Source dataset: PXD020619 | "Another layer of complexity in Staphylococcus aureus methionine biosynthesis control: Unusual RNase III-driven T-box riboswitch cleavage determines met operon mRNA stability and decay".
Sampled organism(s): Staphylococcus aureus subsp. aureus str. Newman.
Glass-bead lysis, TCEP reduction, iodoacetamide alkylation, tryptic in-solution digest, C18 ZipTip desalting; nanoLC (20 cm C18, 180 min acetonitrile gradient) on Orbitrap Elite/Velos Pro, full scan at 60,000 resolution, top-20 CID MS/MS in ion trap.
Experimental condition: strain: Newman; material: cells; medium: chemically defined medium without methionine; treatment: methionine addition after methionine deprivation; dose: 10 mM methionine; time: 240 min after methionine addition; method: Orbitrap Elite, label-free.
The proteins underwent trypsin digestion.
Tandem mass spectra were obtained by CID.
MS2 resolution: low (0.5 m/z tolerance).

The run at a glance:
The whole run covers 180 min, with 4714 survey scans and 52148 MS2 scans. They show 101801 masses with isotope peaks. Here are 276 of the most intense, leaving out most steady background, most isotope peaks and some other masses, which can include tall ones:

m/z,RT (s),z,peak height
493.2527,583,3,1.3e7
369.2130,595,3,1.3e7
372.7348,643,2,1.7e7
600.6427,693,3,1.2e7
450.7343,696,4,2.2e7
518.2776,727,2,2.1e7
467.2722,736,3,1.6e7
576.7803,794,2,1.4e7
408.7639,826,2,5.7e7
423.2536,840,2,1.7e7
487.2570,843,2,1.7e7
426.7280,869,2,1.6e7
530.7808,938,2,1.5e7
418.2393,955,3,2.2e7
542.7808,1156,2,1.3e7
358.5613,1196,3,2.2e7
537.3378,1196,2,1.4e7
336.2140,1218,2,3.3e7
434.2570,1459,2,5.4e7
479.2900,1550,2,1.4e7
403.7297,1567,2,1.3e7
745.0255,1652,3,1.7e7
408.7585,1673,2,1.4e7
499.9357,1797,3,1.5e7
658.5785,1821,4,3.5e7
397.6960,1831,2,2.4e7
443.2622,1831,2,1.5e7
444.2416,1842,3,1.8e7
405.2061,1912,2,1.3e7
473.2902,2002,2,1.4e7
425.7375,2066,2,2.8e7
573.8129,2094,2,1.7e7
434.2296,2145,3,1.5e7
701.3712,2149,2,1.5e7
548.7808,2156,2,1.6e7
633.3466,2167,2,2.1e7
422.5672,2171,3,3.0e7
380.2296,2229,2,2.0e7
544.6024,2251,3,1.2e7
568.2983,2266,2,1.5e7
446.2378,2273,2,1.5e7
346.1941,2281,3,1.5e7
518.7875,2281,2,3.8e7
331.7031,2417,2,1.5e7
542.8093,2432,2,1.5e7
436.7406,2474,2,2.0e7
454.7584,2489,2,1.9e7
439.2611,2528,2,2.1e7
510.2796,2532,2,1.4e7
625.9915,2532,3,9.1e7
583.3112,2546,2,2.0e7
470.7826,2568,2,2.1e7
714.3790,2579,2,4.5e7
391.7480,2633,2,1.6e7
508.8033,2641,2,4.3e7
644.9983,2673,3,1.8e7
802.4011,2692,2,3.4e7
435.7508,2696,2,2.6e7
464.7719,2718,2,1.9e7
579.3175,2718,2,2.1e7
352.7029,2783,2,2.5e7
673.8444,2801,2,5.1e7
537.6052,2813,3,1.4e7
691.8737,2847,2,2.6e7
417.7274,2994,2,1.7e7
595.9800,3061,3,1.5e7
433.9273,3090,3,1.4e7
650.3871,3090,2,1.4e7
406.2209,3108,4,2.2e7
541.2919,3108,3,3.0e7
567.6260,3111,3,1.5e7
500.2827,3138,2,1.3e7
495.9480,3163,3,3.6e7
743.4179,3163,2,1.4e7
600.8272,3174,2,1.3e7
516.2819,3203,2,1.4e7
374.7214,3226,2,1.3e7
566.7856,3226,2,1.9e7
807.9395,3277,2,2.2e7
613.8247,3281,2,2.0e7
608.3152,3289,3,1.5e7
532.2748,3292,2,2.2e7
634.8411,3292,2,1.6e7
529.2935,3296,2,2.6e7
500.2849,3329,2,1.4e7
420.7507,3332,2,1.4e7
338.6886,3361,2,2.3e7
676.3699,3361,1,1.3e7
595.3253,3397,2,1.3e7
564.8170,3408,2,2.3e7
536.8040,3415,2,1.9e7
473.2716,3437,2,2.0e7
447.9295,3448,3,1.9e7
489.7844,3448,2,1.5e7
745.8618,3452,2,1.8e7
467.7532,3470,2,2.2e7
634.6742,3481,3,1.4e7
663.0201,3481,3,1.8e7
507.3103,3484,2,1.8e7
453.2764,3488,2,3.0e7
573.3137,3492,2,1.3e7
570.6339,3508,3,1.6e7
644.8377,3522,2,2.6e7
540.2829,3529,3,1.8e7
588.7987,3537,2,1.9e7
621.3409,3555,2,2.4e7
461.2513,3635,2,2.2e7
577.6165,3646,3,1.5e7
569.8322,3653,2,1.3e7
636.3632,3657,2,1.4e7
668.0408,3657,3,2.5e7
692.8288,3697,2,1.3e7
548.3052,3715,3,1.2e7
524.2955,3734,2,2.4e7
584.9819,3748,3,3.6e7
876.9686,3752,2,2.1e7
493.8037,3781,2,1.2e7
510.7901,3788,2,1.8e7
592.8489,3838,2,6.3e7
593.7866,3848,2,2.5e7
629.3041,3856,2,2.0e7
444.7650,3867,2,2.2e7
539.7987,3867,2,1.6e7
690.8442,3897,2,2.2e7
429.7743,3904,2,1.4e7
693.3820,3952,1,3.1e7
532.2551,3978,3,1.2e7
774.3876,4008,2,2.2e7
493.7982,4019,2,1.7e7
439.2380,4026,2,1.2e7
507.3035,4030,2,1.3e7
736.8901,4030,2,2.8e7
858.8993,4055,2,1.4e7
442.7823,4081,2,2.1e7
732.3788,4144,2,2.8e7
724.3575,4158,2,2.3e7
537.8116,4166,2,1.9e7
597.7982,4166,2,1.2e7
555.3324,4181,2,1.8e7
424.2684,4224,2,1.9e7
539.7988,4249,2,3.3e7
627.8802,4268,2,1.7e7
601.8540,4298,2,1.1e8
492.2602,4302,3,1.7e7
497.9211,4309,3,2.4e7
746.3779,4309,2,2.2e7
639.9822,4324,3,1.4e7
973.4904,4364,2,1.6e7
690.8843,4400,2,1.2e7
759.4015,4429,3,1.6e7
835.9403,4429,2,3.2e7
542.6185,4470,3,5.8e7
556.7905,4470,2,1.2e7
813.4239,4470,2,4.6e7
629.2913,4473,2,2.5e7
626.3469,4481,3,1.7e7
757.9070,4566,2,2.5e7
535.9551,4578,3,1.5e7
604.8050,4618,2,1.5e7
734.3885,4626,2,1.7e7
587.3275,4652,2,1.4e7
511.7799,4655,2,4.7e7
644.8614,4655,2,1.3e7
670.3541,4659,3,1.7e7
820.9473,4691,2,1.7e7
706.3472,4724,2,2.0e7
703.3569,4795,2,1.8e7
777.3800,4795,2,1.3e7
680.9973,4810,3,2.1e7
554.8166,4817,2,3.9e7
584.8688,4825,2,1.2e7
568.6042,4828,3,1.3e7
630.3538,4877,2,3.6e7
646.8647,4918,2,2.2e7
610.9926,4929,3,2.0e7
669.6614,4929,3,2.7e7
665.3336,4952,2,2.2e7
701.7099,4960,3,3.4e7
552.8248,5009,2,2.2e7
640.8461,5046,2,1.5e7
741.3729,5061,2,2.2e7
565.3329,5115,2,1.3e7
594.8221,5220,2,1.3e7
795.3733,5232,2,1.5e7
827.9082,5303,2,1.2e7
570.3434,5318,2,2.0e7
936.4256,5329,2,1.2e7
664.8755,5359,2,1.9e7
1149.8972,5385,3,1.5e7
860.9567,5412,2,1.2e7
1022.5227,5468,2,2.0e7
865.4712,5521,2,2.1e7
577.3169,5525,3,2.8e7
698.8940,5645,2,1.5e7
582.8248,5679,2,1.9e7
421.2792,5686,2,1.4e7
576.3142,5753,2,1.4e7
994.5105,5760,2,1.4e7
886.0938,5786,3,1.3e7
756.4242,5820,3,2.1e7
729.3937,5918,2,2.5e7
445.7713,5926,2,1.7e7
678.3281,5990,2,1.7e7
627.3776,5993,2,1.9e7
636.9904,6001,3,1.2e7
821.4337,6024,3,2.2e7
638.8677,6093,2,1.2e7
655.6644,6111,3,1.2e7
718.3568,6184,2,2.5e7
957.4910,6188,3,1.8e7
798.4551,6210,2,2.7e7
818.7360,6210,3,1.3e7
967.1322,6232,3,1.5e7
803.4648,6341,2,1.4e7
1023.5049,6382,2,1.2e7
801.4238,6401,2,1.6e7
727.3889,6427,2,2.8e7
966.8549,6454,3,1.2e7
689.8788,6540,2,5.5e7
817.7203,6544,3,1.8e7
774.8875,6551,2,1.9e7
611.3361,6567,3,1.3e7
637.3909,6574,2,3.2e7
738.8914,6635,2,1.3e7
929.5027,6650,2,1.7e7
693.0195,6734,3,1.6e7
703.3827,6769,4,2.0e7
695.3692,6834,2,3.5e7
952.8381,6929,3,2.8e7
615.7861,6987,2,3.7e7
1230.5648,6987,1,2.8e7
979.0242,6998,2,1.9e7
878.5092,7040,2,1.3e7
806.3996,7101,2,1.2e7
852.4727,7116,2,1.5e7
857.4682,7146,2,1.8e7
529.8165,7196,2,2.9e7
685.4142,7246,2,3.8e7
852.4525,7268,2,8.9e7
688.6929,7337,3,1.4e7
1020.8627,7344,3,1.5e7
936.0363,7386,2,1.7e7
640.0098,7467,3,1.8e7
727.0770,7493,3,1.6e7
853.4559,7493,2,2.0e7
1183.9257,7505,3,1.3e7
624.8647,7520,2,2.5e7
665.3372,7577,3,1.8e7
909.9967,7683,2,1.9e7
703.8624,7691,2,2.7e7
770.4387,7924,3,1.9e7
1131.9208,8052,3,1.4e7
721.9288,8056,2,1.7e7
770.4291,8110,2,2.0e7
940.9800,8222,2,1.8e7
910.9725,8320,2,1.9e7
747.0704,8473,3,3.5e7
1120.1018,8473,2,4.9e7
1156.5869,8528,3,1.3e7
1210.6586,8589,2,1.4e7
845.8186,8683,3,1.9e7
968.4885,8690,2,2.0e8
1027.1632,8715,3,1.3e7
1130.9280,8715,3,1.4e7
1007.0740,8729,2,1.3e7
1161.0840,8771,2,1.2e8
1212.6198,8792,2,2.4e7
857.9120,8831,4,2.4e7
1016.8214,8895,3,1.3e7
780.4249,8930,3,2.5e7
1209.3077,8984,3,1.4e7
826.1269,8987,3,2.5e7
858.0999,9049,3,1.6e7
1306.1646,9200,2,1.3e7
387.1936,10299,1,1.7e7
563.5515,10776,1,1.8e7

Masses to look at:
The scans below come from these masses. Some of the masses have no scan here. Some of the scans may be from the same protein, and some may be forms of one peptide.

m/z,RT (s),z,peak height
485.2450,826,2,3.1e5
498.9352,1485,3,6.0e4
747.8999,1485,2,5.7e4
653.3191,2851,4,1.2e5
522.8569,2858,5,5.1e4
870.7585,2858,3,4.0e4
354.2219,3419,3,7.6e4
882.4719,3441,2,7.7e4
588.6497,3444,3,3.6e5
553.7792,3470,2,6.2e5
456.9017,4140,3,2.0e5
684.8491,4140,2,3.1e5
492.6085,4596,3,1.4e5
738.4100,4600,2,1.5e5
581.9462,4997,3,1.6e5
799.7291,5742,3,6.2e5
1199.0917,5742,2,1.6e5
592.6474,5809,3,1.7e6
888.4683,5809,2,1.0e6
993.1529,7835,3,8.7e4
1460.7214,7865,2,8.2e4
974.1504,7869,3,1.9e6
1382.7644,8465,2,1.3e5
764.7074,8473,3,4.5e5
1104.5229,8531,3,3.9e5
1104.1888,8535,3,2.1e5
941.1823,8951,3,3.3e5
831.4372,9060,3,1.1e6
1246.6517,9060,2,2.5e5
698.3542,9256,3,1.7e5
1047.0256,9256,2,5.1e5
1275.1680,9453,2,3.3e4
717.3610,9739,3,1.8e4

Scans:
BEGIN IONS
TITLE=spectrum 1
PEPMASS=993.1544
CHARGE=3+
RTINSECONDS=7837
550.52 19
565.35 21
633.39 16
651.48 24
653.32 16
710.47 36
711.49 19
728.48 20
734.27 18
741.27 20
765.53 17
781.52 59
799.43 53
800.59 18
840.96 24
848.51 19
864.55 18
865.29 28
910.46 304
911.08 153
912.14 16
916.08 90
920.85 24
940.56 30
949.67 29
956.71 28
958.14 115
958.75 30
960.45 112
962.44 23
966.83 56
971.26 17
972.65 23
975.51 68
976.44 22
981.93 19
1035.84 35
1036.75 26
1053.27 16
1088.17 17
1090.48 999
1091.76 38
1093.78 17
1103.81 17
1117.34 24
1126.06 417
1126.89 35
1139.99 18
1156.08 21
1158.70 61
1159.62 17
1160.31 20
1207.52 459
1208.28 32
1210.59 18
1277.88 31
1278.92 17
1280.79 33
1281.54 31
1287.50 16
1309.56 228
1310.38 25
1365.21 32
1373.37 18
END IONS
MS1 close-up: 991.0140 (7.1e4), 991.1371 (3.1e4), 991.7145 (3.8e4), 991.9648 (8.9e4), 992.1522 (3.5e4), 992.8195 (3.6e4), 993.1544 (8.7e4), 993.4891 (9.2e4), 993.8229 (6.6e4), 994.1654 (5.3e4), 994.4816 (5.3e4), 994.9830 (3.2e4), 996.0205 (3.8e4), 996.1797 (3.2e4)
Ion assignments: y8 956.71 | y16^2 910.46 | y17^2 +V 960.45 | y19^2 +PY 1090.48 | y20^2 +A 1126.06 | y21^2 +Y 1207.52 | y22^2 +F 1280.79 | y24^3 +QG 916.08 | b5 565.35 | b7 +YA 799.43 | b10 +PYV 1158.70 | b6-H2O 710.47 | b7-H2O 781.52 | y23^2 or b23^2 1309.56 | b6-H2O M+1 711.49 | b7 M+1 800.59 | b10 M+1 1159.62
Best candidate: TMQGFYAPYVPGWDTHGLPIE(+57.02)QALTK (confidence 0.20) / TMQGFYAPYVPGWDTH(+57.02)GLPIEQALTK (confidence 0.10) / anything else (confidence 0.70)
Localization is not certain.
Source protein: Isoleucine--tRNA ligase (ileS, A6QG93), if the peptide is right

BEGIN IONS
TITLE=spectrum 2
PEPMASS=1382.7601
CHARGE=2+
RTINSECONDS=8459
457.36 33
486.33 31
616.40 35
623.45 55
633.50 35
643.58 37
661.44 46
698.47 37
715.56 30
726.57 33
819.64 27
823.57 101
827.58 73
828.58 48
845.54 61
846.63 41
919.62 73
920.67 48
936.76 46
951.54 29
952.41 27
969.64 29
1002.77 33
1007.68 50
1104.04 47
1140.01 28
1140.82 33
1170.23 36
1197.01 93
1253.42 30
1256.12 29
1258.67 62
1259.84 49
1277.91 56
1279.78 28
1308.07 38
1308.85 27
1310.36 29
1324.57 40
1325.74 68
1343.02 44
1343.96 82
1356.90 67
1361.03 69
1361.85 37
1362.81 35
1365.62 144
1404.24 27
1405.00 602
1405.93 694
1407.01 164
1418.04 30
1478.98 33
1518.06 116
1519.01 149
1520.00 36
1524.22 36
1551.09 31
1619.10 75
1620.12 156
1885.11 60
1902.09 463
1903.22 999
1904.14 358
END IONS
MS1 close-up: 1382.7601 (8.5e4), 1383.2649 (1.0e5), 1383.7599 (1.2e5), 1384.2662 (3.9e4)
Ion assignments: y4 486.33 | y5 +H 623.45 | y7 +TV 823.57 | y8 +I 936.76 | y9 +A 1007.68 | y13 1405.00 | y14 +I 1518.06 | y15 +T 1619.10 | y17 +PW 1902.09 | b5 661.44 | b11 1361.03 | y8-NH3 919.62 | y17-NH3 1885.11 | b5-H2O 643.58 | b7-H2O 845.54 | b11-H2O 1343.02 | b11-NH3 1343.96 | a5 633.50 | b7-H2O M+1 846.63 | y8-NH3 M+1 920.67 | b11 M+1 1361.85
Best candidate: FIIWTTTPWTIPSNVAITVHPELK (confidence 0.99)
Source protein: Isoleucine--tRNA ligase (ileS, A6QG93)

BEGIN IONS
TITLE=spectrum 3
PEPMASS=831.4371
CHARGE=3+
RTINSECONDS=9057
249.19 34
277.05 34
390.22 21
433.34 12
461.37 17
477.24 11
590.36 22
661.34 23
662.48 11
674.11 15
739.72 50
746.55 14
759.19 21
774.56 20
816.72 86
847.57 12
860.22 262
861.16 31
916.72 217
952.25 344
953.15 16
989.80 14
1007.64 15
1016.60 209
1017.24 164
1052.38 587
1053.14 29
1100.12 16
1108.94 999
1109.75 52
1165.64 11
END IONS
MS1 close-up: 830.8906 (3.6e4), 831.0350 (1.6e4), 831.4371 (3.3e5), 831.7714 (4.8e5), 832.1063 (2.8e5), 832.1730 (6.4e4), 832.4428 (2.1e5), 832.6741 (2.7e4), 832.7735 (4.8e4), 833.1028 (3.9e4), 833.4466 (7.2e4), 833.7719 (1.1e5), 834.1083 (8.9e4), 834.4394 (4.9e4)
Ion assignments: y14^2 759.19 | y15^2 +D 816.72 | y16^2 +S 860.22 | y18^2 +AL 952.25 | y19^2 +E 1016.60 | y20^2 +A 1052.38 | y21^2 +I 1108.94 | y21^3 739.72 | b2 +YI 277.05 | b3 +I 390.22 | b5 +AE 590.36 | a2 249.19 | y17^2 or b17^2 916.72
Best candidate: YIIAEALSDAVAEALDWDKASIK (confidence 0.90)
Source protein: Isoleucine--tRNA ligase (ileS, A6QG93)

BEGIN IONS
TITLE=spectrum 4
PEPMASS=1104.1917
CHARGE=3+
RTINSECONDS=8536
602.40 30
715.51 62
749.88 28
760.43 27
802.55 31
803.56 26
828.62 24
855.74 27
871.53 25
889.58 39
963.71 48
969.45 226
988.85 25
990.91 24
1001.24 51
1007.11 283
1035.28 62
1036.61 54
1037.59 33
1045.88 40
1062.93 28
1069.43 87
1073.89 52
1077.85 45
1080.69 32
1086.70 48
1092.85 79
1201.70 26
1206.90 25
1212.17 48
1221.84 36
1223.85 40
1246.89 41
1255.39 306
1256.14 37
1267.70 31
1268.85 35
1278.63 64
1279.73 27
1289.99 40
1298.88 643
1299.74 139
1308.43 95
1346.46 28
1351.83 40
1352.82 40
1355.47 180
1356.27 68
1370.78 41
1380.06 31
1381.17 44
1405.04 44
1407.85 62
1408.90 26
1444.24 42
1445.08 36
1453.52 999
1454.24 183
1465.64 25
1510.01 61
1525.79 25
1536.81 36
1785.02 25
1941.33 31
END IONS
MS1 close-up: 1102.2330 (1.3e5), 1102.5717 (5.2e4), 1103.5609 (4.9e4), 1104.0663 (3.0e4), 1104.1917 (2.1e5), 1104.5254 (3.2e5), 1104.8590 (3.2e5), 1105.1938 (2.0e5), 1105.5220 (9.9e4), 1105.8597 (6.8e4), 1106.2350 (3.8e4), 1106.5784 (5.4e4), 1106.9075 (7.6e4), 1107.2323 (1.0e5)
Ion assignments: y6 760.43 | y7 +E 889.58 | y11 1278.63 | y12 +E 1407.85 | y13 +E 1536.81 | y15 +FT 1785.02 | y18^2 +KGV 1035.28 | y19^2 +D 1092.85 | y21^2 +ID 1206.90 | y22^2 +P 1255.39 | y23^2 +S 1298.88 | y24^2 +I 1355.47 | y25^2 +V 1405.04 | y26^2 +P 1453.52 | y26^3 969.45 | y27^3 +L 1007.11 | b5 602.40 | b6 +I 715.51 | b7 +S 802.55 | b12 1370.78 | b19^2 1045.88 | y11 M+1 1279.73 | y12 M+1 1408.90
Best candidate: YELPVISPIDDKGVFTEEGGQFEGMFYDK (confidence 0.99)
Source protein: Isoleucine--tRNA ligase (ileS, A6QG93)

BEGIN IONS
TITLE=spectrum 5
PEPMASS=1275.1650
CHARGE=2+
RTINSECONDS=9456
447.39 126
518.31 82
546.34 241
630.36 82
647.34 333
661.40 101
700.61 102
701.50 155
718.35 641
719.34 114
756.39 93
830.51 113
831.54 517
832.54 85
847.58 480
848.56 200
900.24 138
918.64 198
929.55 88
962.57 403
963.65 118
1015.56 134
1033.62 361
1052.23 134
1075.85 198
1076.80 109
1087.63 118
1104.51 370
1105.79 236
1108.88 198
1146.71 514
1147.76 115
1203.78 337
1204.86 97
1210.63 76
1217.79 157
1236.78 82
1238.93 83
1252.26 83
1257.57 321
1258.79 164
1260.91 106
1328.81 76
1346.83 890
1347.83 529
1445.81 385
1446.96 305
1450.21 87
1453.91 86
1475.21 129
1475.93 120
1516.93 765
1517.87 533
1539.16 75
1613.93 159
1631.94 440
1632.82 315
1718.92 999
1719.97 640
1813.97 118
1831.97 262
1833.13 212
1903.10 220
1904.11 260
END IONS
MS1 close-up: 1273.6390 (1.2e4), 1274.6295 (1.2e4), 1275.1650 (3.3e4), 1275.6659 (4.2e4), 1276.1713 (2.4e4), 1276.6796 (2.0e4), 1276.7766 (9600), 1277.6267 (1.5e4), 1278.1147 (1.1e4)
Compared with scan 3, the neutral mass is about 57.03 Da heavier. Shared peaks include that scan's y20^2 and y21^2. Shifted by that mass: scan 3's b3 to 447.39, b5 to 647.34.
Ion assignments: y5 546.34 | y6 +D 661.40 | y7 +W 847.58 | y8 +D 962.57 | y10 +AL 1146.71 | y12 +AE 1346.83 | y13 +V 1445.81 | y14 +A 1516.93 | y15 +D 1631.94 | y16 +S 1718.92 | y17 +L 1831.97 | y18 +A 1903.10 | y20^2 +AE 1052.23 | y21^2 +I 1108.88 | b3 +(+57.02)-YII 447.39 | b4 +A 518.31 | b5 +E 647.34 | b6 +A 718.35 | b7 +L 831.54 | b8 +S 918.64 | b9 +D 1033.62 | b10 +A 1104.51 | b11 +V 1203.78 | y7-NH3 830.51 | y12-H2O 1328.81 | y15-H2O 1613.93 | y17-H2O 1813.97 | b9-H2O 1015.56 | b10-NH3 1087.63 | b6 M+1 719.34 | b7 M+1 832.54 | y7 M+1 848.56 | y8 M+1 963.65 | y10 M+1 1147.76 | b11 M+1 1204.86 | y12 M+1 1347.83 | y13 M+1 1446.96 | y14 M+1 1517.87 | y15 M+1 1632.82 | y16 M+1 1719.97 | y17 M+1 1833.13 | y18 M+1 1904.11
Best candidate: (+57.02)-YIIAEALSDAVAEALDWDKASIK (confidence 0.70) / anything else (confidence 0.30)
Source protein: Isoleucine--tRNA ligase (ileS, A6QG93), if the peptide is right

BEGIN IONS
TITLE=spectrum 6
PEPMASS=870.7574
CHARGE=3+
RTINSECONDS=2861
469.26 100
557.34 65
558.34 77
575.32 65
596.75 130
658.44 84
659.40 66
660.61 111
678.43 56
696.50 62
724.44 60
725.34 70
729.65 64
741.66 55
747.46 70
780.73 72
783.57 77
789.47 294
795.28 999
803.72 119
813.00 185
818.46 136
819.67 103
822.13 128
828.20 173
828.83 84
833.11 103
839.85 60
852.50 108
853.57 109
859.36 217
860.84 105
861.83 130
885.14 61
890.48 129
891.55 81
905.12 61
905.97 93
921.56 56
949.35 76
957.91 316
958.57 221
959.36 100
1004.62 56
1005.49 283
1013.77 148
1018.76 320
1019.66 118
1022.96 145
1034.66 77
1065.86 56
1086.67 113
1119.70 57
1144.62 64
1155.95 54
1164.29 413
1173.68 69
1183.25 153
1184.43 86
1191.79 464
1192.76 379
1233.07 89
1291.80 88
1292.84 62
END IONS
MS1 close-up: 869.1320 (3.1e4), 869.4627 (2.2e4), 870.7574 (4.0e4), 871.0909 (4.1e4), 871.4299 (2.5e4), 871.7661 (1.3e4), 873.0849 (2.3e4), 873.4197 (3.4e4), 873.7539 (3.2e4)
Ion assignments: y4 575.32 | y7 +AED 890.48 | y8 +D 1005.49 | y9 +W 1191.79 | y10^2 +K 660.61 | y15^2 957.91 | y16^2 +E 1022.96 | y17^2 +K 1086.67 | y19^3 +PN 795.28 | y20^3 +L 833.11 | b7 696.50 | b9 +PQ 921.56 | b10 +I 1034.66 | b12 +QE 1291.80 | b14^2 +KW 803.72 | b15^2 +D 860.84 | b18^2 +AED 1018.76 | b20^2 +QY 1164.29 | b21^2 +H 1233.07 | y4-H2O 557.34 | y9-H2O 1173.68 | y19-H2O^2 1183.25 | b7-H2O 678.43 | b11-H2O 1144.62 | y7 M+1 891.55 | y9 M+1 1192.76 | b12 M+1 1292.84
Best candidate: GGLPNKEPQIQEKWDAEDQYHK (confidence 0.99)
Source protein: Isoleucine--tRNA ligase (ileS, A6QG93)

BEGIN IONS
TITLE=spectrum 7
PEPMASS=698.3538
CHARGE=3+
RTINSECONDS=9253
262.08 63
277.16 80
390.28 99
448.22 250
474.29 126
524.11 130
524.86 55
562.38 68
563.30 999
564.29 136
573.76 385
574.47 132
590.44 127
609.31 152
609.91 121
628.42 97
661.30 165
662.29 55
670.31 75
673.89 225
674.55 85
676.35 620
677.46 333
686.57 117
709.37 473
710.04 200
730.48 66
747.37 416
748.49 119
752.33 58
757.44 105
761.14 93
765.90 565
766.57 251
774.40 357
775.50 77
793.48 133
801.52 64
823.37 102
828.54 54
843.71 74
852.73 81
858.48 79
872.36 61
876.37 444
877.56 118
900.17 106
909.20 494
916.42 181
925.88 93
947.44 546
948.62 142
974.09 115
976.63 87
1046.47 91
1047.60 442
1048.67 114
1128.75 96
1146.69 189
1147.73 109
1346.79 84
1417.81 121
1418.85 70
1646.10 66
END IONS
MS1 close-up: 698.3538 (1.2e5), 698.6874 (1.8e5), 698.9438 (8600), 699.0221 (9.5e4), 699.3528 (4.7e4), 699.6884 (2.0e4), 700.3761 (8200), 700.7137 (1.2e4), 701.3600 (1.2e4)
Against scan 3, the neutral mass is about 399.25 Da lighter. The peaks in common include scan 3's b2, b3 and b5. Moved by the same mass, divided by the ion's charge: scan 3's y18^2 to 752.33 (y14^2 here), y20^2 to 852.73 (y16^2 here), y21^2 to 909.20 (y17^2 here).
Ion assignments: y2 +DK 262.08 | y3 +W 448.22 | y4 +D 563.30 | y5 +L 676.35 | y6 +A 747.37 | y7 +E 876.37 | y8 +A 947.44 | y8^2 474.29 | y9 +V 1046.47 | y14^2 752.33 | y16^2 +AE 852.73 | y17^2 +I 909.20 | b2 +YI 277.16 | b3 +I 390.28 | b5 +AE 590.44 | b6 +A 661.30 | b7 +L 774.40 | b9 +SD 976.63 | b10 +A 1047.60 | b11 +V 1146.69 | b11^2 573.76 | b12^2 +A 609.31 | b13 +E 1346.79 | b13^2 673.89 | b14 +A 1417.81 | b14^2 709.37 | b15^2 +L 765.90 | b16^2 +D 823.37 | b17^2 +W 916.42 | b18^2 +D 974.09 | y6-NH3 730.48 | y7-H2O 858.48 | y17-H2O^2 900.17 | a5 562.38 | y9^2 or b10^2 524.11 | y4 M+1 564.29 | b6 M+1 662.29 | y5 M+1 677.46 | y6 M+1 748.49 | b7 M+1 775.50 | y7 M+1 877.56 | y8 M+1 948.62 | b10 M+1 1048.67 | b11 M+1 1147.73 | b14 M+1 1418.85
Best candidate: YIIAEALSDAVAEALDWDK (confidence 0.99)
Source protein: Isoleucine--tRNA ligase (ileS, A6QG93)

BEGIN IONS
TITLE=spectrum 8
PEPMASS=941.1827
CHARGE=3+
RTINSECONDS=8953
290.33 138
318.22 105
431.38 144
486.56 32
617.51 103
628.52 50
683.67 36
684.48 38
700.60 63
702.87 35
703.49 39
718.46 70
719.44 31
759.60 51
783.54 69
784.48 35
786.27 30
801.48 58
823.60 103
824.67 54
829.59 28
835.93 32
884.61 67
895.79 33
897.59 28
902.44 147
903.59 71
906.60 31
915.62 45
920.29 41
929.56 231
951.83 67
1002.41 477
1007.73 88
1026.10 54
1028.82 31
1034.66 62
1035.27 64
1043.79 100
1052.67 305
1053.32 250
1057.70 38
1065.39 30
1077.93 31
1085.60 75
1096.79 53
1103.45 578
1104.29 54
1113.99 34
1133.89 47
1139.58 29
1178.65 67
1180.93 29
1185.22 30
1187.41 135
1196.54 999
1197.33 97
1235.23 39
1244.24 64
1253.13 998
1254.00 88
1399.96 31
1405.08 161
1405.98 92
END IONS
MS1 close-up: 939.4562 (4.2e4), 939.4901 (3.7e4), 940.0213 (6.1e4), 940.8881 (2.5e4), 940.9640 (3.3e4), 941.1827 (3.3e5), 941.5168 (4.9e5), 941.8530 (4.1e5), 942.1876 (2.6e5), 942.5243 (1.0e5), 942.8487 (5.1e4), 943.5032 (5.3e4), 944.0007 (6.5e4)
Ion assignments: y7 823.60 | y9 +AI 1007.73 | y13 1405.08 | y14^2 +I 759.60 | y17^2 +PWT 951.83 | y18^2 +T 1002.41 | y19^2 +T 1052.67 | y20^2 +T 1103.45 | y21^2 +W 1196.54 | y22^2 +I 1253.13 | b2 +(+57.02)-FI 318.22 | b3 +I 431.38 | b4 +W 617.51 | b5 +T 718.46 | y19-H2O^2 1043.79 | y21-H2O^2 1187.41 | b5-H2O 700.60 | a2 290.33 | b5 M+1 719.44 | y7 M+1 824.67 | y13 M+1 1405.98
Best candidate: (+57.02)-FIIWTTTPWTIPSNVAITVHPELK (confidence 0.40) / anything else (confidence 0.60)
Source protein: Isoleucine--tRNA ligase (ileS, A6QG93), if the peptide is right

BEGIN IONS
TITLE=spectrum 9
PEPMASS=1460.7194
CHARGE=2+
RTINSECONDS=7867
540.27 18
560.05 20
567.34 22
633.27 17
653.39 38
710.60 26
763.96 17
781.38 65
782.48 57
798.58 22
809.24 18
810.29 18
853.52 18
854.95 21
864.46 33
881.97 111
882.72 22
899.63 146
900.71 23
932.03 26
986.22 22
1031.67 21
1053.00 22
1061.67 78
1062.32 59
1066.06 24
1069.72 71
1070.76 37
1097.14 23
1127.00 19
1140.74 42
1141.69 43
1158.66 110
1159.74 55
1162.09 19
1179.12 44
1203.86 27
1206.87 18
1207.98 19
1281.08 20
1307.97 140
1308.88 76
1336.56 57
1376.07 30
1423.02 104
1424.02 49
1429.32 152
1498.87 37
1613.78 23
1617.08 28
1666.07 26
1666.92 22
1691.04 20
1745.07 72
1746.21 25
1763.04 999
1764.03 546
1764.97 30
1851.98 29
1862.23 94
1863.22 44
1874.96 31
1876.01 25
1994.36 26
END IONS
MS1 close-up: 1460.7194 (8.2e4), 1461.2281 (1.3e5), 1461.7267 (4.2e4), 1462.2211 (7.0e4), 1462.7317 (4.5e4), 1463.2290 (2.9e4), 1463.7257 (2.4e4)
Ion assignments: y8 899.63 | y10 +GL 1069.72 | y11 +H 1206.87 | y12 +T 1307.97 | y13 +D 1423.02 | y15 +GW 1666.07 | y16 +P 1763.04 | y16^2 881.97 | y17 +V 1862.23 | y19^2 +PY 1061.67 | y20^2 +A 1097.14 | b10 1158.66 | b13 +PGW 1498.87 | b14 +D 1613.78 | b16 +TH 1851.98 | y16-H2O 1745.07 | b7-H2O 781.38 | b10-H2O 1140.74 | b10-NH3 1141.69 | a9 1031.67 | y8 M+1 900.71 | y10 M+1 1070.76 | b10 M+1 1159.74 | y12 M+1 1308.88 | y13 M+1 1424.02 | y15 M+1 1666.92 | y16-H2O M+1 1746.21 | y16 M+1 1764.03 | y17 M+1 1863.22
Best candidate: TMQGFYAPYVPGWDTHGLPIEQALTK (confidence 0.90)
Source protein: Isoleucine--tRNA ligase (ileS, A6QG93)

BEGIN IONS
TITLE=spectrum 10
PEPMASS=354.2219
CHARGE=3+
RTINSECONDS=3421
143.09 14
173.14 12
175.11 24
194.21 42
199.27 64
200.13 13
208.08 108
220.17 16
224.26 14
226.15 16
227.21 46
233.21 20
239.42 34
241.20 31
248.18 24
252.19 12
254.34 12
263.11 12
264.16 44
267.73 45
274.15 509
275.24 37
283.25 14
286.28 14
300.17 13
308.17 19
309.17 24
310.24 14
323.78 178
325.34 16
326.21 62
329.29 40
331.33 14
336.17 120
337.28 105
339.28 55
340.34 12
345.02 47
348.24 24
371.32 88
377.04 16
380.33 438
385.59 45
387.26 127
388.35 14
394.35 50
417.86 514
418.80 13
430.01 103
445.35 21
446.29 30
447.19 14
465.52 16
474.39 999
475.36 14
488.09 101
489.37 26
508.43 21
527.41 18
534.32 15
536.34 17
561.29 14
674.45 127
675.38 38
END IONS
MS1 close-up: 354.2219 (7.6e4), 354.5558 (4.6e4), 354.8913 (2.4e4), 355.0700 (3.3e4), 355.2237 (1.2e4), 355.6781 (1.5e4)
Ion assignments: y1 +R 175.11 | y2 +V 274.15 | y3 +I 387.26 | y4^2 +F 267.73 | y6^2 +K(+57.02)D 417.86 | y7^2 +L 474.39 | b2 +IL 227.21 | b4^2 +K(+57.02)D 264.16 | b5 +F 674.45 | a2 199.27 | y3 M+1 388.35 | b5 M+1 675.38
Best candidate: ILK(+57.02)DFIVR (confidence 0.60) / ILKD(+57.02)FIVR (confidence 0.15) / anything else (confidence 0.25)
Localization is not certain.
Source protein: Isoleucine--tRNA ligase (ileS, A6QG93), if the peptide is right

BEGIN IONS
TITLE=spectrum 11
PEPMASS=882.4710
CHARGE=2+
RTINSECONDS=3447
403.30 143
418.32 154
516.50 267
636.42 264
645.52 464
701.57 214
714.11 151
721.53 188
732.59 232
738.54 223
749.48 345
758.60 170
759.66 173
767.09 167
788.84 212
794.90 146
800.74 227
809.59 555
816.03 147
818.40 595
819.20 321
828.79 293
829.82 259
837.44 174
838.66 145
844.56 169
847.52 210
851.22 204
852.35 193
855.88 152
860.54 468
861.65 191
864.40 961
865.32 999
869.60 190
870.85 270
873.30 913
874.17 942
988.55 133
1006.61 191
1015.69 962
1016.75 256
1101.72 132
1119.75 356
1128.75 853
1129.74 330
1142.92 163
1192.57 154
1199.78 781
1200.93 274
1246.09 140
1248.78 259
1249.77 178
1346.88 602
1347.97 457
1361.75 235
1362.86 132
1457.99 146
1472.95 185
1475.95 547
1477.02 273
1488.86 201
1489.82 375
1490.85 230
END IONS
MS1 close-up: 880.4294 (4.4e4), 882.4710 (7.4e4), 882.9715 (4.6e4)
Ion assignments: y3 +QKK 403.30 | y4 +L 516.50 | y5 +E 645.52 | y6 +I 758.60 | y8 +EQ 1015.69 | y9 +L 1128.75 | y10 +A 1199.78 | y11 +F 1346.88 | y12 +E 1475.95 | y12^2 738.54 | b3 +C(+57.02)KE 418.32 | b5 +FA 636.42 | b6 +L 749.48 | b8 +EQ 1006.61 | b9 +I 1119.75 | b10 +E 1248.78 | b11 +L 1361.75 | b12 +Q 1489.82 | b13^2 +K 809.59 | y7-NH3 869.60 | b6-NH3 732.59 | b7-H2O 860.54 | b8-H2O 988.55 | b9-H2O 1101.72 | a6 721.53 | precursor-H2O^2 873.30 | b7-H2O M+1 861.65 | y8 M+1 1016.75 | y9 M+1 1129.74 | y10 M+1 1200.93 | b10 M+1 1249.77 | y11 M+1 1347.97 | b11 M+1 1362.86 | y12 M+1 1477.02 | b12 M+1 1490.85
Best candidate: C(+57.02)KEFALEQIELQKK (confidence 0.98)
Source protein: Isoleucine--tRNA ligase (ileS, A6QG93)

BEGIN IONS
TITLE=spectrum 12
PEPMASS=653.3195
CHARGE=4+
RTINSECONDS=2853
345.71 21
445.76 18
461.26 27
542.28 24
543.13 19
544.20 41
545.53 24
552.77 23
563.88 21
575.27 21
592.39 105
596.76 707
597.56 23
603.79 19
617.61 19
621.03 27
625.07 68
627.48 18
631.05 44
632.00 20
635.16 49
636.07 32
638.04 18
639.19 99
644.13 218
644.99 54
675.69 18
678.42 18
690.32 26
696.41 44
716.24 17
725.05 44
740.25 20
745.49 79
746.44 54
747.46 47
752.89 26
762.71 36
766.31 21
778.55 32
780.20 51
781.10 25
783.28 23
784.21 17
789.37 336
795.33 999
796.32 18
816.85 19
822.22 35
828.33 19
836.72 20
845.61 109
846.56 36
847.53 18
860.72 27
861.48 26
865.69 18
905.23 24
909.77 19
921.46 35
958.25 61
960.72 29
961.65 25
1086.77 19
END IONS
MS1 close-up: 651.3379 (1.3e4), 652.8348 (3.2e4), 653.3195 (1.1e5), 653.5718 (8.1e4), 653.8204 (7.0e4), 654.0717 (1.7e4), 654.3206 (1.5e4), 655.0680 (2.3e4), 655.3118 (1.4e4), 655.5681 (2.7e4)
Same neutral mass as scan 6, at another charge and at about the same time. The peaks in common include scan 6's b7, b9, y4 and y19^3.
Ion assignments: y4 575.27 | y5 +D 690.32 | y9^2 596.76 | y13^2 845.61 | y15^3 +PQ 639.19 | y19^3 795.33 | b7 696.41 | b9 +PQ 921.46 | b16-H2O^3 or b16-NH3^3 592.39
Best candidate: GGLPNKEPQIQEKWDAEDQYHK (confidence 0.99)
Source protein: Isoleucine--tRNA ligase (ileS, A6QG93)

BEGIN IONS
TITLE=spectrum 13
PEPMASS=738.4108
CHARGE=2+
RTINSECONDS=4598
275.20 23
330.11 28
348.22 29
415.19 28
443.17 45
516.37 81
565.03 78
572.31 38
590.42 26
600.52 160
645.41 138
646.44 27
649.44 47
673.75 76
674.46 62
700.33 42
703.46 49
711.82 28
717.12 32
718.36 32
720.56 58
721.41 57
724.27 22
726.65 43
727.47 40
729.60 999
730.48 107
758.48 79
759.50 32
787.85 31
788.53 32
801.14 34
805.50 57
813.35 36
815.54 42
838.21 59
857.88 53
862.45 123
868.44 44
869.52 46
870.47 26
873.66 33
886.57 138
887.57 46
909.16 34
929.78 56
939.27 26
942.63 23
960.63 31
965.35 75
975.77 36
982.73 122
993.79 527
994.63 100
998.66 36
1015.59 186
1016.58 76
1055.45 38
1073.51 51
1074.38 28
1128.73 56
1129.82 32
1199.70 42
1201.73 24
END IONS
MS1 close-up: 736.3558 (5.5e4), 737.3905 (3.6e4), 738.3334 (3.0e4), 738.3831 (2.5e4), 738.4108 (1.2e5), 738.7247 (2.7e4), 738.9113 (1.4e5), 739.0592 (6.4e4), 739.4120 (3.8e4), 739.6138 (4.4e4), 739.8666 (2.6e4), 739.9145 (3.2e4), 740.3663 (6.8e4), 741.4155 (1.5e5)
Compared with scan 11, this peptide measures about 288.12 Da lighter. Recurring here: that scan's y4, y5, y6, y8, y9 and y10. Shifted by that mass: scan 11's b5 to 348.22 (b3 here), b8 to 718.36 (b6 here), b11 to 1073.51 (b9 here), b12 to 1201.73 (b10 here).
Ion assignments: y2 +KK 275.20 | y4 +LQ 516.37 | y5 +E 645.41 | y6 +I 758.48 | y7 +Q 886.57 | y8 +E 1015.59 | y9 +L 1128.73 | y10 +A 1199.70 | y10^2 600.52 | b3 +EFA 348.22 | b5 +LE 590.42 | b6 +Q 718.36 | b9 +IEL 1073.51 | b10 +Q 1201.73 | y7-H2O 868.44 | y7-NH3 869.52 | y8-NH3 998.66 | b3-H2O 330.11 | b4-H2O 443.17 | b5-H2O 572.31 | b6-H2O 700.33 | b7-H2O 813.35 | precursor-H2O^2 729.60 | y5 M+1 646.44 | y6 M+1 759.50 | y7-NH3 M+1 870.47 | y7 M+1 887.57 | y8 M+1 1016.58 | b9 M+1 1074.38 | y9 M+1 1129.82
Best candidate: EFALEQIELQKK (confidence 0.99)
Source protein: Isoleucine--tRNA ligase (ileS, A6QG93)

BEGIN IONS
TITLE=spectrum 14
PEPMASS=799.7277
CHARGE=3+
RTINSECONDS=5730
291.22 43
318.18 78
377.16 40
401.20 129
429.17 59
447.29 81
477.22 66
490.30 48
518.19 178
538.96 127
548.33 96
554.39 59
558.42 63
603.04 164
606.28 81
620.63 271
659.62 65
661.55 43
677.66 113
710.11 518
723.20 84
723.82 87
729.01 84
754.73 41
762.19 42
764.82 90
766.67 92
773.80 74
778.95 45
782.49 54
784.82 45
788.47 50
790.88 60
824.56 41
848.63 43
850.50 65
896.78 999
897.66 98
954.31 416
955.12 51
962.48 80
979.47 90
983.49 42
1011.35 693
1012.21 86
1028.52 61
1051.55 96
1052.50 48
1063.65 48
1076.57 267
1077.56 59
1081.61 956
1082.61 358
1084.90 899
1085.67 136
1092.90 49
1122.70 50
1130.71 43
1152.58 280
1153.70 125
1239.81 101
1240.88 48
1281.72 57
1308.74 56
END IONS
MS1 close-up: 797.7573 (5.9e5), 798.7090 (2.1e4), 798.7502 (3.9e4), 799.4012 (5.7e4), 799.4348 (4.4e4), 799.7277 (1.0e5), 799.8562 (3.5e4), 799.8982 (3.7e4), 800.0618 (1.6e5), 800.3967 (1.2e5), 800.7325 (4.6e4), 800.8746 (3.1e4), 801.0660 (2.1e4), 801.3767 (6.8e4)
Ion assignments: y5 558.42 | y7 +YE 850.50 | y9 +PE 1076.57 | y9^2 538.96 | y10^2 +K 603.04 | y11^2 +L 659.62 | y13^2 +IT 766.67 | y15^2 +PY 896.78 | y16^2 +D 954.31 | y17^2 +N 1011.35 | y18^2 +F 1084.90 | y18^3 723.82 | b3 +(+57.02)-GDF 377.16 | b5 +ND 606.28 | b11^2 661.55 | y12^2 or b12^2 710.11 | y8-NH3 or b8-NH3 962.48 | y8 or b8 979.47 | y9 M+1 1077.56
Best candidate: (+57.02)-GDFNDPYITLKPEYEAAQIR (confidence 0.50) / GD(+57.02)FNDPYITLKPEYEAAQIR (confidence 0.15) / anything else (confidence 0.35)
Localization is not certain.
Source protein: Isoleucine--tRNA ligase (ileS, A6QG93), if the peptide is right

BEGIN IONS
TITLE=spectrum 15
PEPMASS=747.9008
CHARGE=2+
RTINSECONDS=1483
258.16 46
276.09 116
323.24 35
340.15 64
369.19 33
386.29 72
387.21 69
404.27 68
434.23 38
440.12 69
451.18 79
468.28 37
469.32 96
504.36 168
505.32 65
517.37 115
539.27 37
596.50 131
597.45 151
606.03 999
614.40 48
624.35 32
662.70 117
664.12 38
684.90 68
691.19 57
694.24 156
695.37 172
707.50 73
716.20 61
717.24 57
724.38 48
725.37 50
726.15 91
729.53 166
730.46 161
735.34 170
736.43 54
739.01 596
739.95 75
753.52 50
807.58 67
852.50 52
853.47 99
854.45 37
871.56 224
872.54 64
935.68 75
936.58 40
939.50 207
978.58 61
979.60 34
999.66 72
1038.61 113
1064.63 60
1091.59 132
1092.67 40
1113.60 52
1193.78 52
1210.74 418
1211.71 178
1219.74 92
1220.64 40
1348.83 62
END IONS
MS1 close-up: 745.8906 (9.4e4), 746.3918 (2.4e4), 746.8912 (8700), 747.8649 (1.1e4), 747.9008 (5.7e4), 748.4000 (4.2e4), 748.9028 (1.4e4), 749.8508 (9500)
Ion assignments: y2 +EK 276.09 | y3 +Q 404.27 | y4 +I 517.37 | y7 +EPQ 871.56 | y8 +K 999.66 | y9 +N 1113.60 | y10 +P 1210.74 | y10^2 606.03 | y11^2 +L 662.70 | b6 624.35 | b7 +E 753.52 | b9 +PQ 978.58 | b10 +I 1091.59 | b11 +Q 1219.74 | b12 +E 1348.83 | y2-H2O 258.16 | y3-H2O 386.29 | y6-H2O 724.38 | y7-H2O 853.47 | y10-NH3 1193.78 | a5 468.28 | precursor-H2O^2 739.01 | y7 M+1 872.54 | b9 M+1 979.60 | b10 M+1 1092.67 | y10 M+1 1211.71 | b11 M+1 1220.64
Best candidate: (+57.02)-GGLPNKEPQIQEK (confidence 0.85) / anything else (confidence 0.15)
Source protein: Isoleucine--tRNA ligase (ileS, A6QG93)

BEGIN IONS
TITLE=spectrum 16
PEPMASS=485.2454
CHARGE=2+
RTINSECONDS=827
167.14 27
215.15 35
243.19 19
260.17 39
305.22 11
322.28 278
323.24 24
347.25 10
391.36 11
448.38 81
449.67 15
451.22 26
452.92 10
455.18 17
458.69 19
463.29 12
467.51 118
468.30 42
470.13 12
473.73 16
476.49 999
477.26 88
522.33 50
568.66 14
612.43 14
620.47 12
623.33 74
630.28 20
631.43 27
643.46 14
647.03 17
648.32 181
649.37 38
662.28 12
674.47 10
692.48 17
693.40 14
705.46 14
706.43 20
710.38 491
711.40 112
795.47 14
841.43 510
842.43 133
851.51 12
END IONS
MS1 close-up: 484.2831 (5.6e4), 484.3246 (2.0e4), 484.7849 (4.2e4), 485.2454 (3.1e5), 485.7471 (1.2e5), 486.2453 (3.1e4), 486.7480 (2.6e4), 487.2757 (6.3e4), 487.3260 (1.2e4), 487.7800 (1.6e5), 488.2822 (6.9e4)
Ion assignments: y2 +FR 322.28 | y3 +E 451.22 | y4 +A 522.33 | y5 +T 623.33 | y6 +S 710.38 | y7 +M 841.43 | b2 +KM 260.17 | b4 +ST 448.38 | b6 +AE 648.32 | b6-NH3 631.43 | precursor-H2O^2 476.49 | b6 M+1 649.37 | y6 M+1 711.40 | y7 M+1 842.43
Best candidate: KMSTAEFR (confidence 0.99)
Source protein: Isoleucine--tRNA ligase (ileS, A6QG93)

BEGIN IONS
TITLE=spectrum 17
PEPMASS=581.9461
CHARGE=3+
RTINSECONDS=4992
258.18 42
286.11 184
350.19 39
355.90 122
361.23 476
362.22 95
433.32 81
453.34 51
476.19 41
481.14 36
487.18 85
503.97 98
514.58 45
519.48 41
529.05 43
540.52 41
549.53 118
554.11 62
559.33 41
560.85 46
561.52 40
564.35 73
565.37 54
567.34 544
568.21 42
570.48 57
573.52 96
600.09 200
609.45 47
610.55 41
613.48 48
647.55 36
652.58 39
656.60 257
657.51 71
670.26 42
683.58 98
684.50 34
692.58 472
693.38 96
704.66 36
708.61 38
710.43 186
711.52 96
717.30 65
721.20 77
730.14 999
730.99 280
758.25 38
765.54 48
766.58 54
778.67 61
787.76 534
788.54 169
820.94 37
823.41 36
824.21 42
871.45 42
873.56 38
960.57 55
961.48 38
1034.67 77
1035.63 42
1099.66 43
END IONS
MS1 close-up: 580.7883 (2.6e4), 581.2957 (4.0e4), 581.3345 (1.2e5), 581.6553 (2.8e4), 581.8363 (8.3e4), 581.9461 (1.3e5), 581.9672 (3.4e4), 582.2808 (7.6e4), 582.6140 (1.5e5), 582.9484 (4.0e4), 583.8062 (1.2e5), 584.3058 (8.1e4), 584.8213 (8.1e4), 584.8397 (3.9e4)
Ion assignments: y2 +WR 361.23 | y4 +HD 613.48 | y5 +P 710.43 | y5^2 355.90 | y6 +Y 873.56 | y7 +S 960.57 | y8^2 +H 549.53 | y9^2 +T 600.09 | y10^2 +I 656.60 | y11^2 +F 730.14 | y11^3 487.18 | y12^2 +D 787.76 | b3 +(+57.02)-LDF 433.32 | b7 871.45 | b8 +Y 1034.67 | b11^2 +PHD 692.58 | b11-H2O^2 683.58 | a2 258.18 | b2 or y6-H2O^3 286.11 | y2 M+1 362.22 | y5 M+1 711.52 | y7 M+1 961.48 | b8 M+1 1035.63
Best candidate: (+57.02)-LDFITHSYPHDWR (confidence 0.80) / anything else (confidence 0.20)
Source protein: Isoleucine--tRNA ligase (ileS, A6QG93), if the peptide is right

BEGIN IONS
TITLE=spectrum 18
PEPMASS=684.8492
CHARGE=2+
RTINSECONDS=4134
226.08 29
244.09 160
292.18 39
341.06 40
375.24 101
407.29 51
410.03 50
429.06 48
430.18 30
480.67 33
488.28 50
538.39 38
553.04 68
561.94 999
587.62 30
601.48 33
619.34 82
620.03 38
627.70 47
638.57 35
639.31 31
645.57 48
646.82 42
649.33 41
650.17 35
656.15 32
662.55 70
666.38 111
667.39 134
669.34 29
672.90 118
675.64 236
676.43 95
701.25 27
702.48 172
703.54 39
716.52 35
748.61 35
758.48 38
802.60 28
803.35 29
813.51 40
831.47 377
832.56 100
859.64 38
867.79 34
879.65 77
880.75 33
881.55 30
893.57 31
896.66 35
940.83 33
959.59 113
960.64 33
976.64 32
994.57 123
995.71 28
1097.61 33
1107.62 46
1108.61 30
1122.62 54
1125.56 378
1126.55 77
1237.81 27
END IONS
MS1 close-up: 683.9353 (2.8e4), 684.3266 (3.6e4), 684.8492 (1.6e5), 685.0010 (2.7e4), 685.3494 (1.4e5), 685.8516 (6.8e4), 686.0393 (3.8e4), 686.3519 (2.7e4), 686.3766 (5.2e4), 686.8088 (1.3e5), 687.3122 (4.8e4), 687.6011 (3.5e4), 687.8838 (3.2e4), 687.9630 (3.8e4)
Ion assignments: y2 +PK 244.09 | y3 +M 375.24 | y4 +L 488.28 | y5 +L 601.48 | y6 +T 702.48 | y7 +E 831.47 | y8 +K 959.59 | y9 +Y 1122.62 | y9^2 561.94 | y10 +D 1237.81 | y10^2 619.34 | b3 +MDY 410.03 | b4 +K 538.39 | b5 +E 667.39 | b8 +TLL 994.57 | b9 +M 1125.56 | y2-H2O 226.08 | y7-H2O 813.51 | b5-H2O 649.33 | b9-H2O 1107.62 | a5 639.31 | precursor-H2O^2 675.64 | y6 M+1 703.54 | y7 M+1 832.56 | y8 M+1 960.64 | b8 M+1 995.71 | b9 M+1 1126.55
Best candidate: MDYKETLLMPK (confidence 0.99)
Source protein: Isoleucine--tRNA ligase (ileS, A6QG93)

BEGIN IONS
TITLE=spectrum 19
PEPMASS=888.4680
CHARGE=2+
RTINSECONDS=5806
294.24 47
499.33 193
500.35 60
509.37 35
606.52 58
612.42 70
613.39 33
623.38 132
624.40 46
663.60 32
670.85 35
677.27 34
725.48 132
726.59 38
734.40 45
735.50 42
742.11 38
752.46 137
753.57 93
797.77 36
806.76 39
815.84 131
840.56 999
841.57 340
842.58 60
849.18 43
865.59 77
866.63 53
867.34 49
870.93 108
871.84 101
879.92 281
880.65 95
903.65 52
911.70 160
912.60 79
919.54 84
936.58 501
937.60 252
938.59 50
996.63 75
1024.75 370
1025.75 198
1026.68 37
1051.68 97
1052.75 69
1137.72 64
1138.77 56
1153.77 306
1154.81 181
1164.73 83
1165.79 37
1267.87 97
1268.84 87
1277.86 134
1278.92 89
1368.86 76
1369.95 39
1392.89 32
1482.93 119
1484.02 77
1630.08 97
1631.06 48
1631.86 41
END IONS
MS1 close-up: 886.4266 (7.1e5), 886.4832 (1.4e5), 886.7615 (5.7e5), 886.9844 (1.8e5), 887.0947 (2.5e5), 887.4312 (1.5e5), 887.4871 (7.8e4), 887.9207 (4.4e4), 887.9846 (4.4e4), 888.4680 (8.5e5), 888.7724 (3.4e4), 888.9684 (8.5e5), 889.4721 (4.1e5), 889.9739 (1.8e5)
Ion assignments: y2 +FK 294.24 | y4 +TN 509.37 | y5 +N 623.38 | y6 +E 752.46 | y7 +I 865.59 | y8 +A 936.58 | y9 +D 1051.68 | y10 +L 1164.73 | y11 +I 1277.86 | y12 +D 1392.89 | b4 499.33 | b5 +I 612.42 | b6 +L 725.48 | b7 +D 840.56 | b8 +A 911.70 | b9 +I 1024.75 | b10 +E 1153.77 | b11 +N 1267.87 | b12 +T 1368.86 | b13 +N 1482.93 | b14 +F 1630.08 | b14^2 815.84 | y5-NH3 606.52 | y6-H2O 734.40 | y8-NH3 919.54 | a9 996.63 | precursor-H2O^2 879.92 | b4 M+1 500.35 | b5 M+1 613.39 | y5 M+1 624.40 | b6 M+1 726.59 | b7 M+1 841.57 | y7 M+1 866.63 | b8 M+1 912.60 | y8 M+1 937.60 | b9 M+1 1025.75 | y9 M+1 1052.75 | b10 M+1 1154.81 | y10 M+1 1165.79 | b11 M+1 1268.84 | y11 M+1 1278.92 | b12 M+1 1369.95 | b13 M+1 1484.02 | b14 M+1 1631.06
Best candidate: VRQDILDAIENTNFK (confidence 0.99)
Source protein: Isoleucine--tRNA ligase (ileS, A6QG93)

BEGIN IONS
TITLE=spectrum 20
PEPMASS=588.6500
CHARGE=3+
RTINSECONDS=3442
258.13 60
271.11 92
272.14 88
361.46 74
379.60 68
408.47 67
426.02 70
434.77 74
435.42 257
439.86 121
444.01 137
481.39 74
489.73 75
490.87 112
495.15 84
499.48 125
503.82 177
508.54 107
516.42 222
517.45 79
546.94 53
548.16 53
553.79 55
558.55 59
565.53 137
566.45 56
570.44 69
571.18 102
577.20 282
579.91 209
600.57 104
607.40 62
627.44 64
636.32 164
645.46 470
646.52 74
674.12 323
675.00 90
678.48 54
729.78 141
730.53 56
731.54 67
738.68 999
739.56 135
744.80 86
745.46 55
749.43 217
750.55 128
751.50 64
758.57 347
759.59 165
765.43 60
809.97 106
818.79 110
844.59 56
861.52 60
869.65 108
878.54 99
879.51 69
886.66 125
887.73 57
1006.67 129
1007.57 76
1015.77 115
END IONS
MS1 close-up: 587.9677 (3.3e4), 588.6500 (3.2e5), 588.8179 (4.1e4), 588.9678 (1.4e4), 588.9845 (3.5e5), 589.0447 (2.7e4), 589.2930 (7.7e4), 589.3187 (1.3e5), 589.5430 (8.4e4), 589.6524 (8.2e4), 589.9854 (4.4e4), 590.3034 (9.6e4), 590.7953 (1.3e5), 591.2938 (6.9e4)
The same neutral mass as scan 11, in a different charge state and at about the same time. Shared peaks include that scan's b5, b6, b8, y4, y5, y6, y8 and y12^2.
Ion assignments: y4 516.42 | y5 +E 645.46 | y6 +I 758.57 | y7 +Q 886.66 | y7^2 444.01 | y8 +E 1015.77 | y8^2 508.54 | y10^2 +AL 600.57 | y11^2 +F 674.12 | y12^2 +E 738.68 | b5 636.32 | b6 +L 749.43 | b7 +E 878.54 | b7^2 439.86 | b8 +Q 1006.67 | b8^2 503.82 | b12^2 745.46 | y5-H2O 627.44 | b2-H2O 271.11 | y8-H2O^2 or y4-NH3 499.48 | y4 M+1 517.45 | y5 M+1 646.52 | b6 M+1 750.55 | y6 M+1 759.59 | b7 M+1 879.51 | y7 M+1 887.73 | b8 M+1 1007.57
Best candidate: C(+57.02)KEFALEQIELQKK (confidence 0.99)
Source protein: Isoleucine--tRNA ligase (ileS, A6QG93)

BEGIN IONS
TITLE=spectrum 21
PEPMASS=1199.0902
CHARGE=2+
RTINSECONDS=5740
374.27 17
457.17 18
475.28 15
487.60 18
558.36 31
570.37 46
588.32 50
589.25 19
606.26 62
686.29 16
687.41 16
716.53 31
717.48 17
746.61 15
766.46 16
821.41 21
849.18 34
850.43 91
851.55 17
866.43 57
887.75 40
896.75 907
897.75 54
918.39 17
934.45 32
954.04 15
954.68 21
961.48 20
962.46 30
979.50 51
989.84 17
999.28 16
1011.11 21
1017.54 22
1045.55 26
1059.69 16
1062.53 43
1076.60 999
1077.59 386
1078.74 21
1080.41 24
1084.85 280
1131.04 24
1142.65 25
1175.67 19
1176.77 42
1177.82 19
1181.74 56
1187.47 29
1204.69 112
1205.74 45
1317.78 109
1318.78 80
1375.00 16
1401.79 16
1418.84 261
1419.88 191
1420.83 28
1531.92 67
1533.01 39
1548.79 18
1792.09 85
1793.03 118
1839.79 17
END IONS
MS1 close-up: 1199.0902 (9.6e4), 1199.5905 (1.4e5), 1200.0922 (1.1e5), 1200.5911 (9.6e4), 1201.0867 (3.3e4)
Ion assignments: y5 558.36 | y7 +YE 850.43 | y9 +PE 1076.60 | y10 +K 1204.69 | y11 +L 1317.78 | y12 +T 1418.84 | y13 +I 1531.92 | y15 +PY 1792.09 | y15^2 896.75 | y17^2 +ND 1011.11 | y18^2 +F 1084.85 | b5 606.26 | b7 +PY 866.43 | b9 +IT 1080.41 | b5-H2O 588.32 | b6-NH3 686.29 | b8-H2O 961.48 | b8-NH3 962.46 | b9-H2O 1062.53 | y7 M+1 851.55 | y9 M+1 1077.59 | y10 M+1 1205.74 | y11 M+1 1318.78 | y12 M+1 1419.88 | y13 M+1 1533.01
Best candidate: (+57.02)-GDFNDPYITLKPEYEAAQIR (confidence 0.55) / GD(+57.02)FNDPYITLKPEYEAAQIR (confidence 0.15) / anything else (confidence 0.30)
Localization is not certain.
Source protein: Isoleucine--tRNA ligase (ileS, A6QG93), if the peptide is right

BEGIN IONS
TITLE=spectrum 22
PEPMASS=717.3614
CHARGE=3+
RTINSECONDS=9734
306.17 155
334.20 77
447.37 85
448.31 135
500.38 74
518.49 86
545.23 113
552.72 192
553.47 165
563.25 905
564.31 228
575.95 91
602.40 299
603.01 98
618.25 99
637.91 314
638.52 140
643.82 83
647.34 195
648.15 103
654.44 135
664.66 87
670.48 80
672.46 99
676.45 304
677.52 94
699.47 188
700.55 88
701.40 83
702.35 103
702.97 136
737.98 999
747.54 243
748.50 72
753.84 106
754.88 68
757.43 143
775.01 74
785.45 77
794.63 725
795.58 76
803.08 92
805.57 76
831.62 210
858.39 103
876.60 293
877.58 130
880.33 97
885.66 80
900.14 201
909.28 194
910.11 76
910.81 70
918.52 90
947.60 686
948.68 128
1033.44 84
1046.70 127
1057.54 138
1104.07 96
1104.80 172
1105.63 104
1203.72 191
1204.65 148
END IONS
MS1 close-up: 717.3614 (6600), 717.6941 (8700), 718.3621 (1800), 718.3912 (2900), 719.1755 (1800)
Relative to scan 7, the neutral mass is about 57.02 Da heavier. The peaks in common include scan 7's y3, y4, y5, y6, y7, y8, y9 and y17^2. Moved by the same mass: that scan's b2 to 334.20, b3 to 447.37, b7 to 831.62, b10 to 1104.80, b11 to 1203.72.
Ion assignments: y3 +WDK 448.31 | y4 +D 563.25 | y5 +L 676.45 | y6 +A 747.54 | y7 +E 876.60 | y8 +A 947.60 | y9 +V 1046.70 | y17^2 909.28 | b2 +(+57.02)-YI 334.20 | b3 +I 447.37 | b4 +A 518.49 | b7 +EAL 831.62 | b10 +SDA 1104.80 | b11 +V 1203.72 | b11^2 602.40 | b12^2 +A 637.91 | b14^2 +EA 737.98 | b15^2 +L 794.63 | b4-H2O 500.38 | b15-H2O^2 785.45 | y4 M+1 564.31 | y5 M+1 677.52 | y6 M+1 748.50 | y7 M+1 877.58 | y8 M+1 948.68 | b10 M+1 1105.63 | b11 M+1 1204.65
Best candidate: (+57.02)-YIIAEALSDAVAEALDWDK (confidence 0.70) / anything else (confidence 0.30)
Source protein: Isoleucine--tRNA ligase (ileS, A6QG93), if the peptide is right

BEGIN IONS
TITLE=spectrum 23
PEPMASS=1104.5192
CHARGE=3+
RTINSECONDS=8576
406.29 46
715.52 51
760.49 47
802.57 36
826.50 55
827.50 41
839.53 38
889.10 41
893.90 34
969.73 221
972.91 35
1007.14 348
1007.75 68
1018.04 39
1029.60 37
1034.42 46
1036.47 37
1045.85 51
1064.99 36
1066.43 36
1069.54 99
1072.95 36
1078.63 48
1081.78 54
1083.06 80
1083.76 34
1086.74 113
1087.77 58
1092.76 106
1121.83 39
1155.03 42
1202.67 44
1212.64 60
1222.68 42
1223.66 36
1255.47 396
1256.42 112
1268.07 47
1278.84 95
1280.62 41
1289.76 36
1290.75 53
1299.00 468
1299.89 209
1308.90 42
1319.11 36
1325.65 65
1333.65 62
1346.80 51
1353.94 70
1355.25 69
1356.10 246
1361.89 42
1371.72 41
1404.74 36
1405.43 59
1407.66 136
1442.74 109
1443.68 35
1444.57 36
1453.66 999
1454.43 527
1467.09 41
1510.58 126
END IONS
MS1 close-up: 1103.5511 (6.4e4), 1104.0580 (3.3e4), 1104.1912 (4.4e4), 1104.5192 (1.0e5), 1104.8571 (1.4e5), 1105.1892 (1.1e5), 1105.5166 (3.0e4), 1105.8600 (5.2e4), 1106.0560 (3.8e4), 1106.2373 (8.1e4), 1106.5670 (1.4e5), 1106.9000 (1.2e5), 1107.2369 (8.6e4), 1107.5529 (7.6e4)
Ion assignments: y8 1036.47 | y11 +GGQ 1278.84 | y12 +E 1407.66 | y19^2 1092.76 | y22^2 +PID 1255.47 | y23^2 +S 1299.00 | y24^2 +I 1355.25 | y25^2 +V 1404.74 | y26^2 +P 1453.66 | y27^3 +L 1007.14 | b3 +YEL 406.29 | b6 +PVI 715.52 | b7 +S 802.57
Best candidate: YELPVISPIDDKGVFTEEGGQFEGMFYDK at M+1 (confidence 0.20) / YELPVISPIDDKGVFTEEGGQ(+0.98)FEGMFYDK (confidence 0.15) / anything else (confidence 0.65)
Either deamidation, or the instrument picked a heavier isotope.
Source protein: Isoleucine--tRNA ligase (ileS, A6QG93), if the peptide is right

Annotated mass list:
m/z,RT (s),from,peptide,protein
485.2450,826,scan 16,KMSTAEFR,ileS
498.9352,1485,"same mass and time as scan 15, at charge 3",(+57.02)-GGLPNKEPQIQEK,ileS
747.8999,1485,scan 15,(+57.02)-GGLPNKEPQIQEK,ileS
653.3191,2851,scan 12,GGLPNKEPQIQEKWDAEDQYHK,ileS
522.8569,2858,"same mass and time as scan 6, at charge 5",GGLPNKEPQIQEKWDAEDQYHK,ileS
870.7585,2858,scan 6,GGLPNKEPQIQEKWDAEDQYHK,ileS
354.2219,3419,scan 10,ILK(+57.02)DFIVR (uncertain),"ileS, if the peptide is right"
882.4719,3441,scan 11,C(+57.02)KEFALEQIELQKK,ileS
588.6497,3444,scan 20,C(+57.02)KEFALEQIELQKK,ileS
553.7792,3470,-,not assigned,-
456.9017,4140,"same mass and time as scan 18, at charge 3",MDYKETLLMPK,ileS
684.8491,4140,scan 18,MDYKETLLMPK,ileS
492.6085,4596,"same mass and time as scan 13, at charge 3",EFALEQIELQKK,ileS
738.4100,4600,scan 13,EFALEQIELQKK,ileS
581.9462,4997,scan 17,(+57.02)-LDFITHSYPHDWR (uncertain),"ileS, if the peptide is right"
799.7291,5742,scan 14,(+57.02)-GDFNDPYITLKPEYEAAQIR (uncertain),"ileS, if the peptide is right"
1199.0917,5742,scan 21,(+57.02)-GDFNDPYITLKPEYEAAQIR (uncertain),"ileS, if the peptide is right"
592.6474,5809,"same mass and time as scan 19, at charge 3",VRQDILDAIENTNFK,ileS
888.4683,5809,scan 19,VRQDILDAIENTNFK,ileS
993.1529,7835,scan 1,TMQGFYAPYVPGWDTHGLPIE(+57.02)QALTK (only a guess),"ileS, if the peptide is right"
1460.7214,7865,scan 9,TMQGFYAPYVPGWDTHGLPIEQALTK,ileS
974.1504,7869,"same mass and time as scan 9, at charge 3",TMQGFYAPYVPGWDTHGLPIEQALTK,ileS
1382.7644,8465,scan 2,FIIWTTTPWTIPSNVAITVHPELK,ileS
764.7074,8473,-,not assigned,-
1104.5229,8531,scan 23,YELPVISPIDDKGVFTEEGGQFEGMFYDK at M+1 (only a guess),"ileS, if the peptide is right"
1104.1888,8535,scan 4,YELPVISPIDDKGVFTEEGGQFEGMFYDK,ileS
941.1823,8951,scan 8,(+57.02)-FIIWTTTPWTIPSNVAITVHPELK (only a guess),"ileS, if the peptide is right"
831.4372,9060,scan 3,YIIAEALSDAVAEALDWDKASIK,ileS
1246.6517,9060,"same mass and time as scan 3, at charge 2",YIIAEALSDAVAEALDWDKASIK,ileS
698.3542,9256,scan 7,YIIAEALSDAVAEALDWDK,ileS
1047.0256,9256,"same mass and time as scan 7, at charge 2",YIIAEALSDAVAEALDWDK,ileS
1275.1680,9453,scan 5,(+57.02)-YIIAEALSDAVAEALDWDKASIK (uncertain),"ileS, if the peptide is right"
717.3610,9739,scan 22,(+57.02)-YIIAEALSDAVAEALDWDK (uncertain),"ileS, if the peptide is right"

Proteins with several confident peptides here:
- Scans 2, 3, 4, 6, 7, 9, 11, 12, 13, 15, 16, 18, 19 and 20: 12 peptides of Isoleucine--tRNA ligase (ileS, A6QG93). These scans cover residues 1-11, 18-39, 82-107, 114-121, 124-137, 227-250, 261-283, 341-369 and 419-433 of its 917 residues. Scans 1, 5, 8, 10, 14, 17, 21, 22 and 23 may belong here too.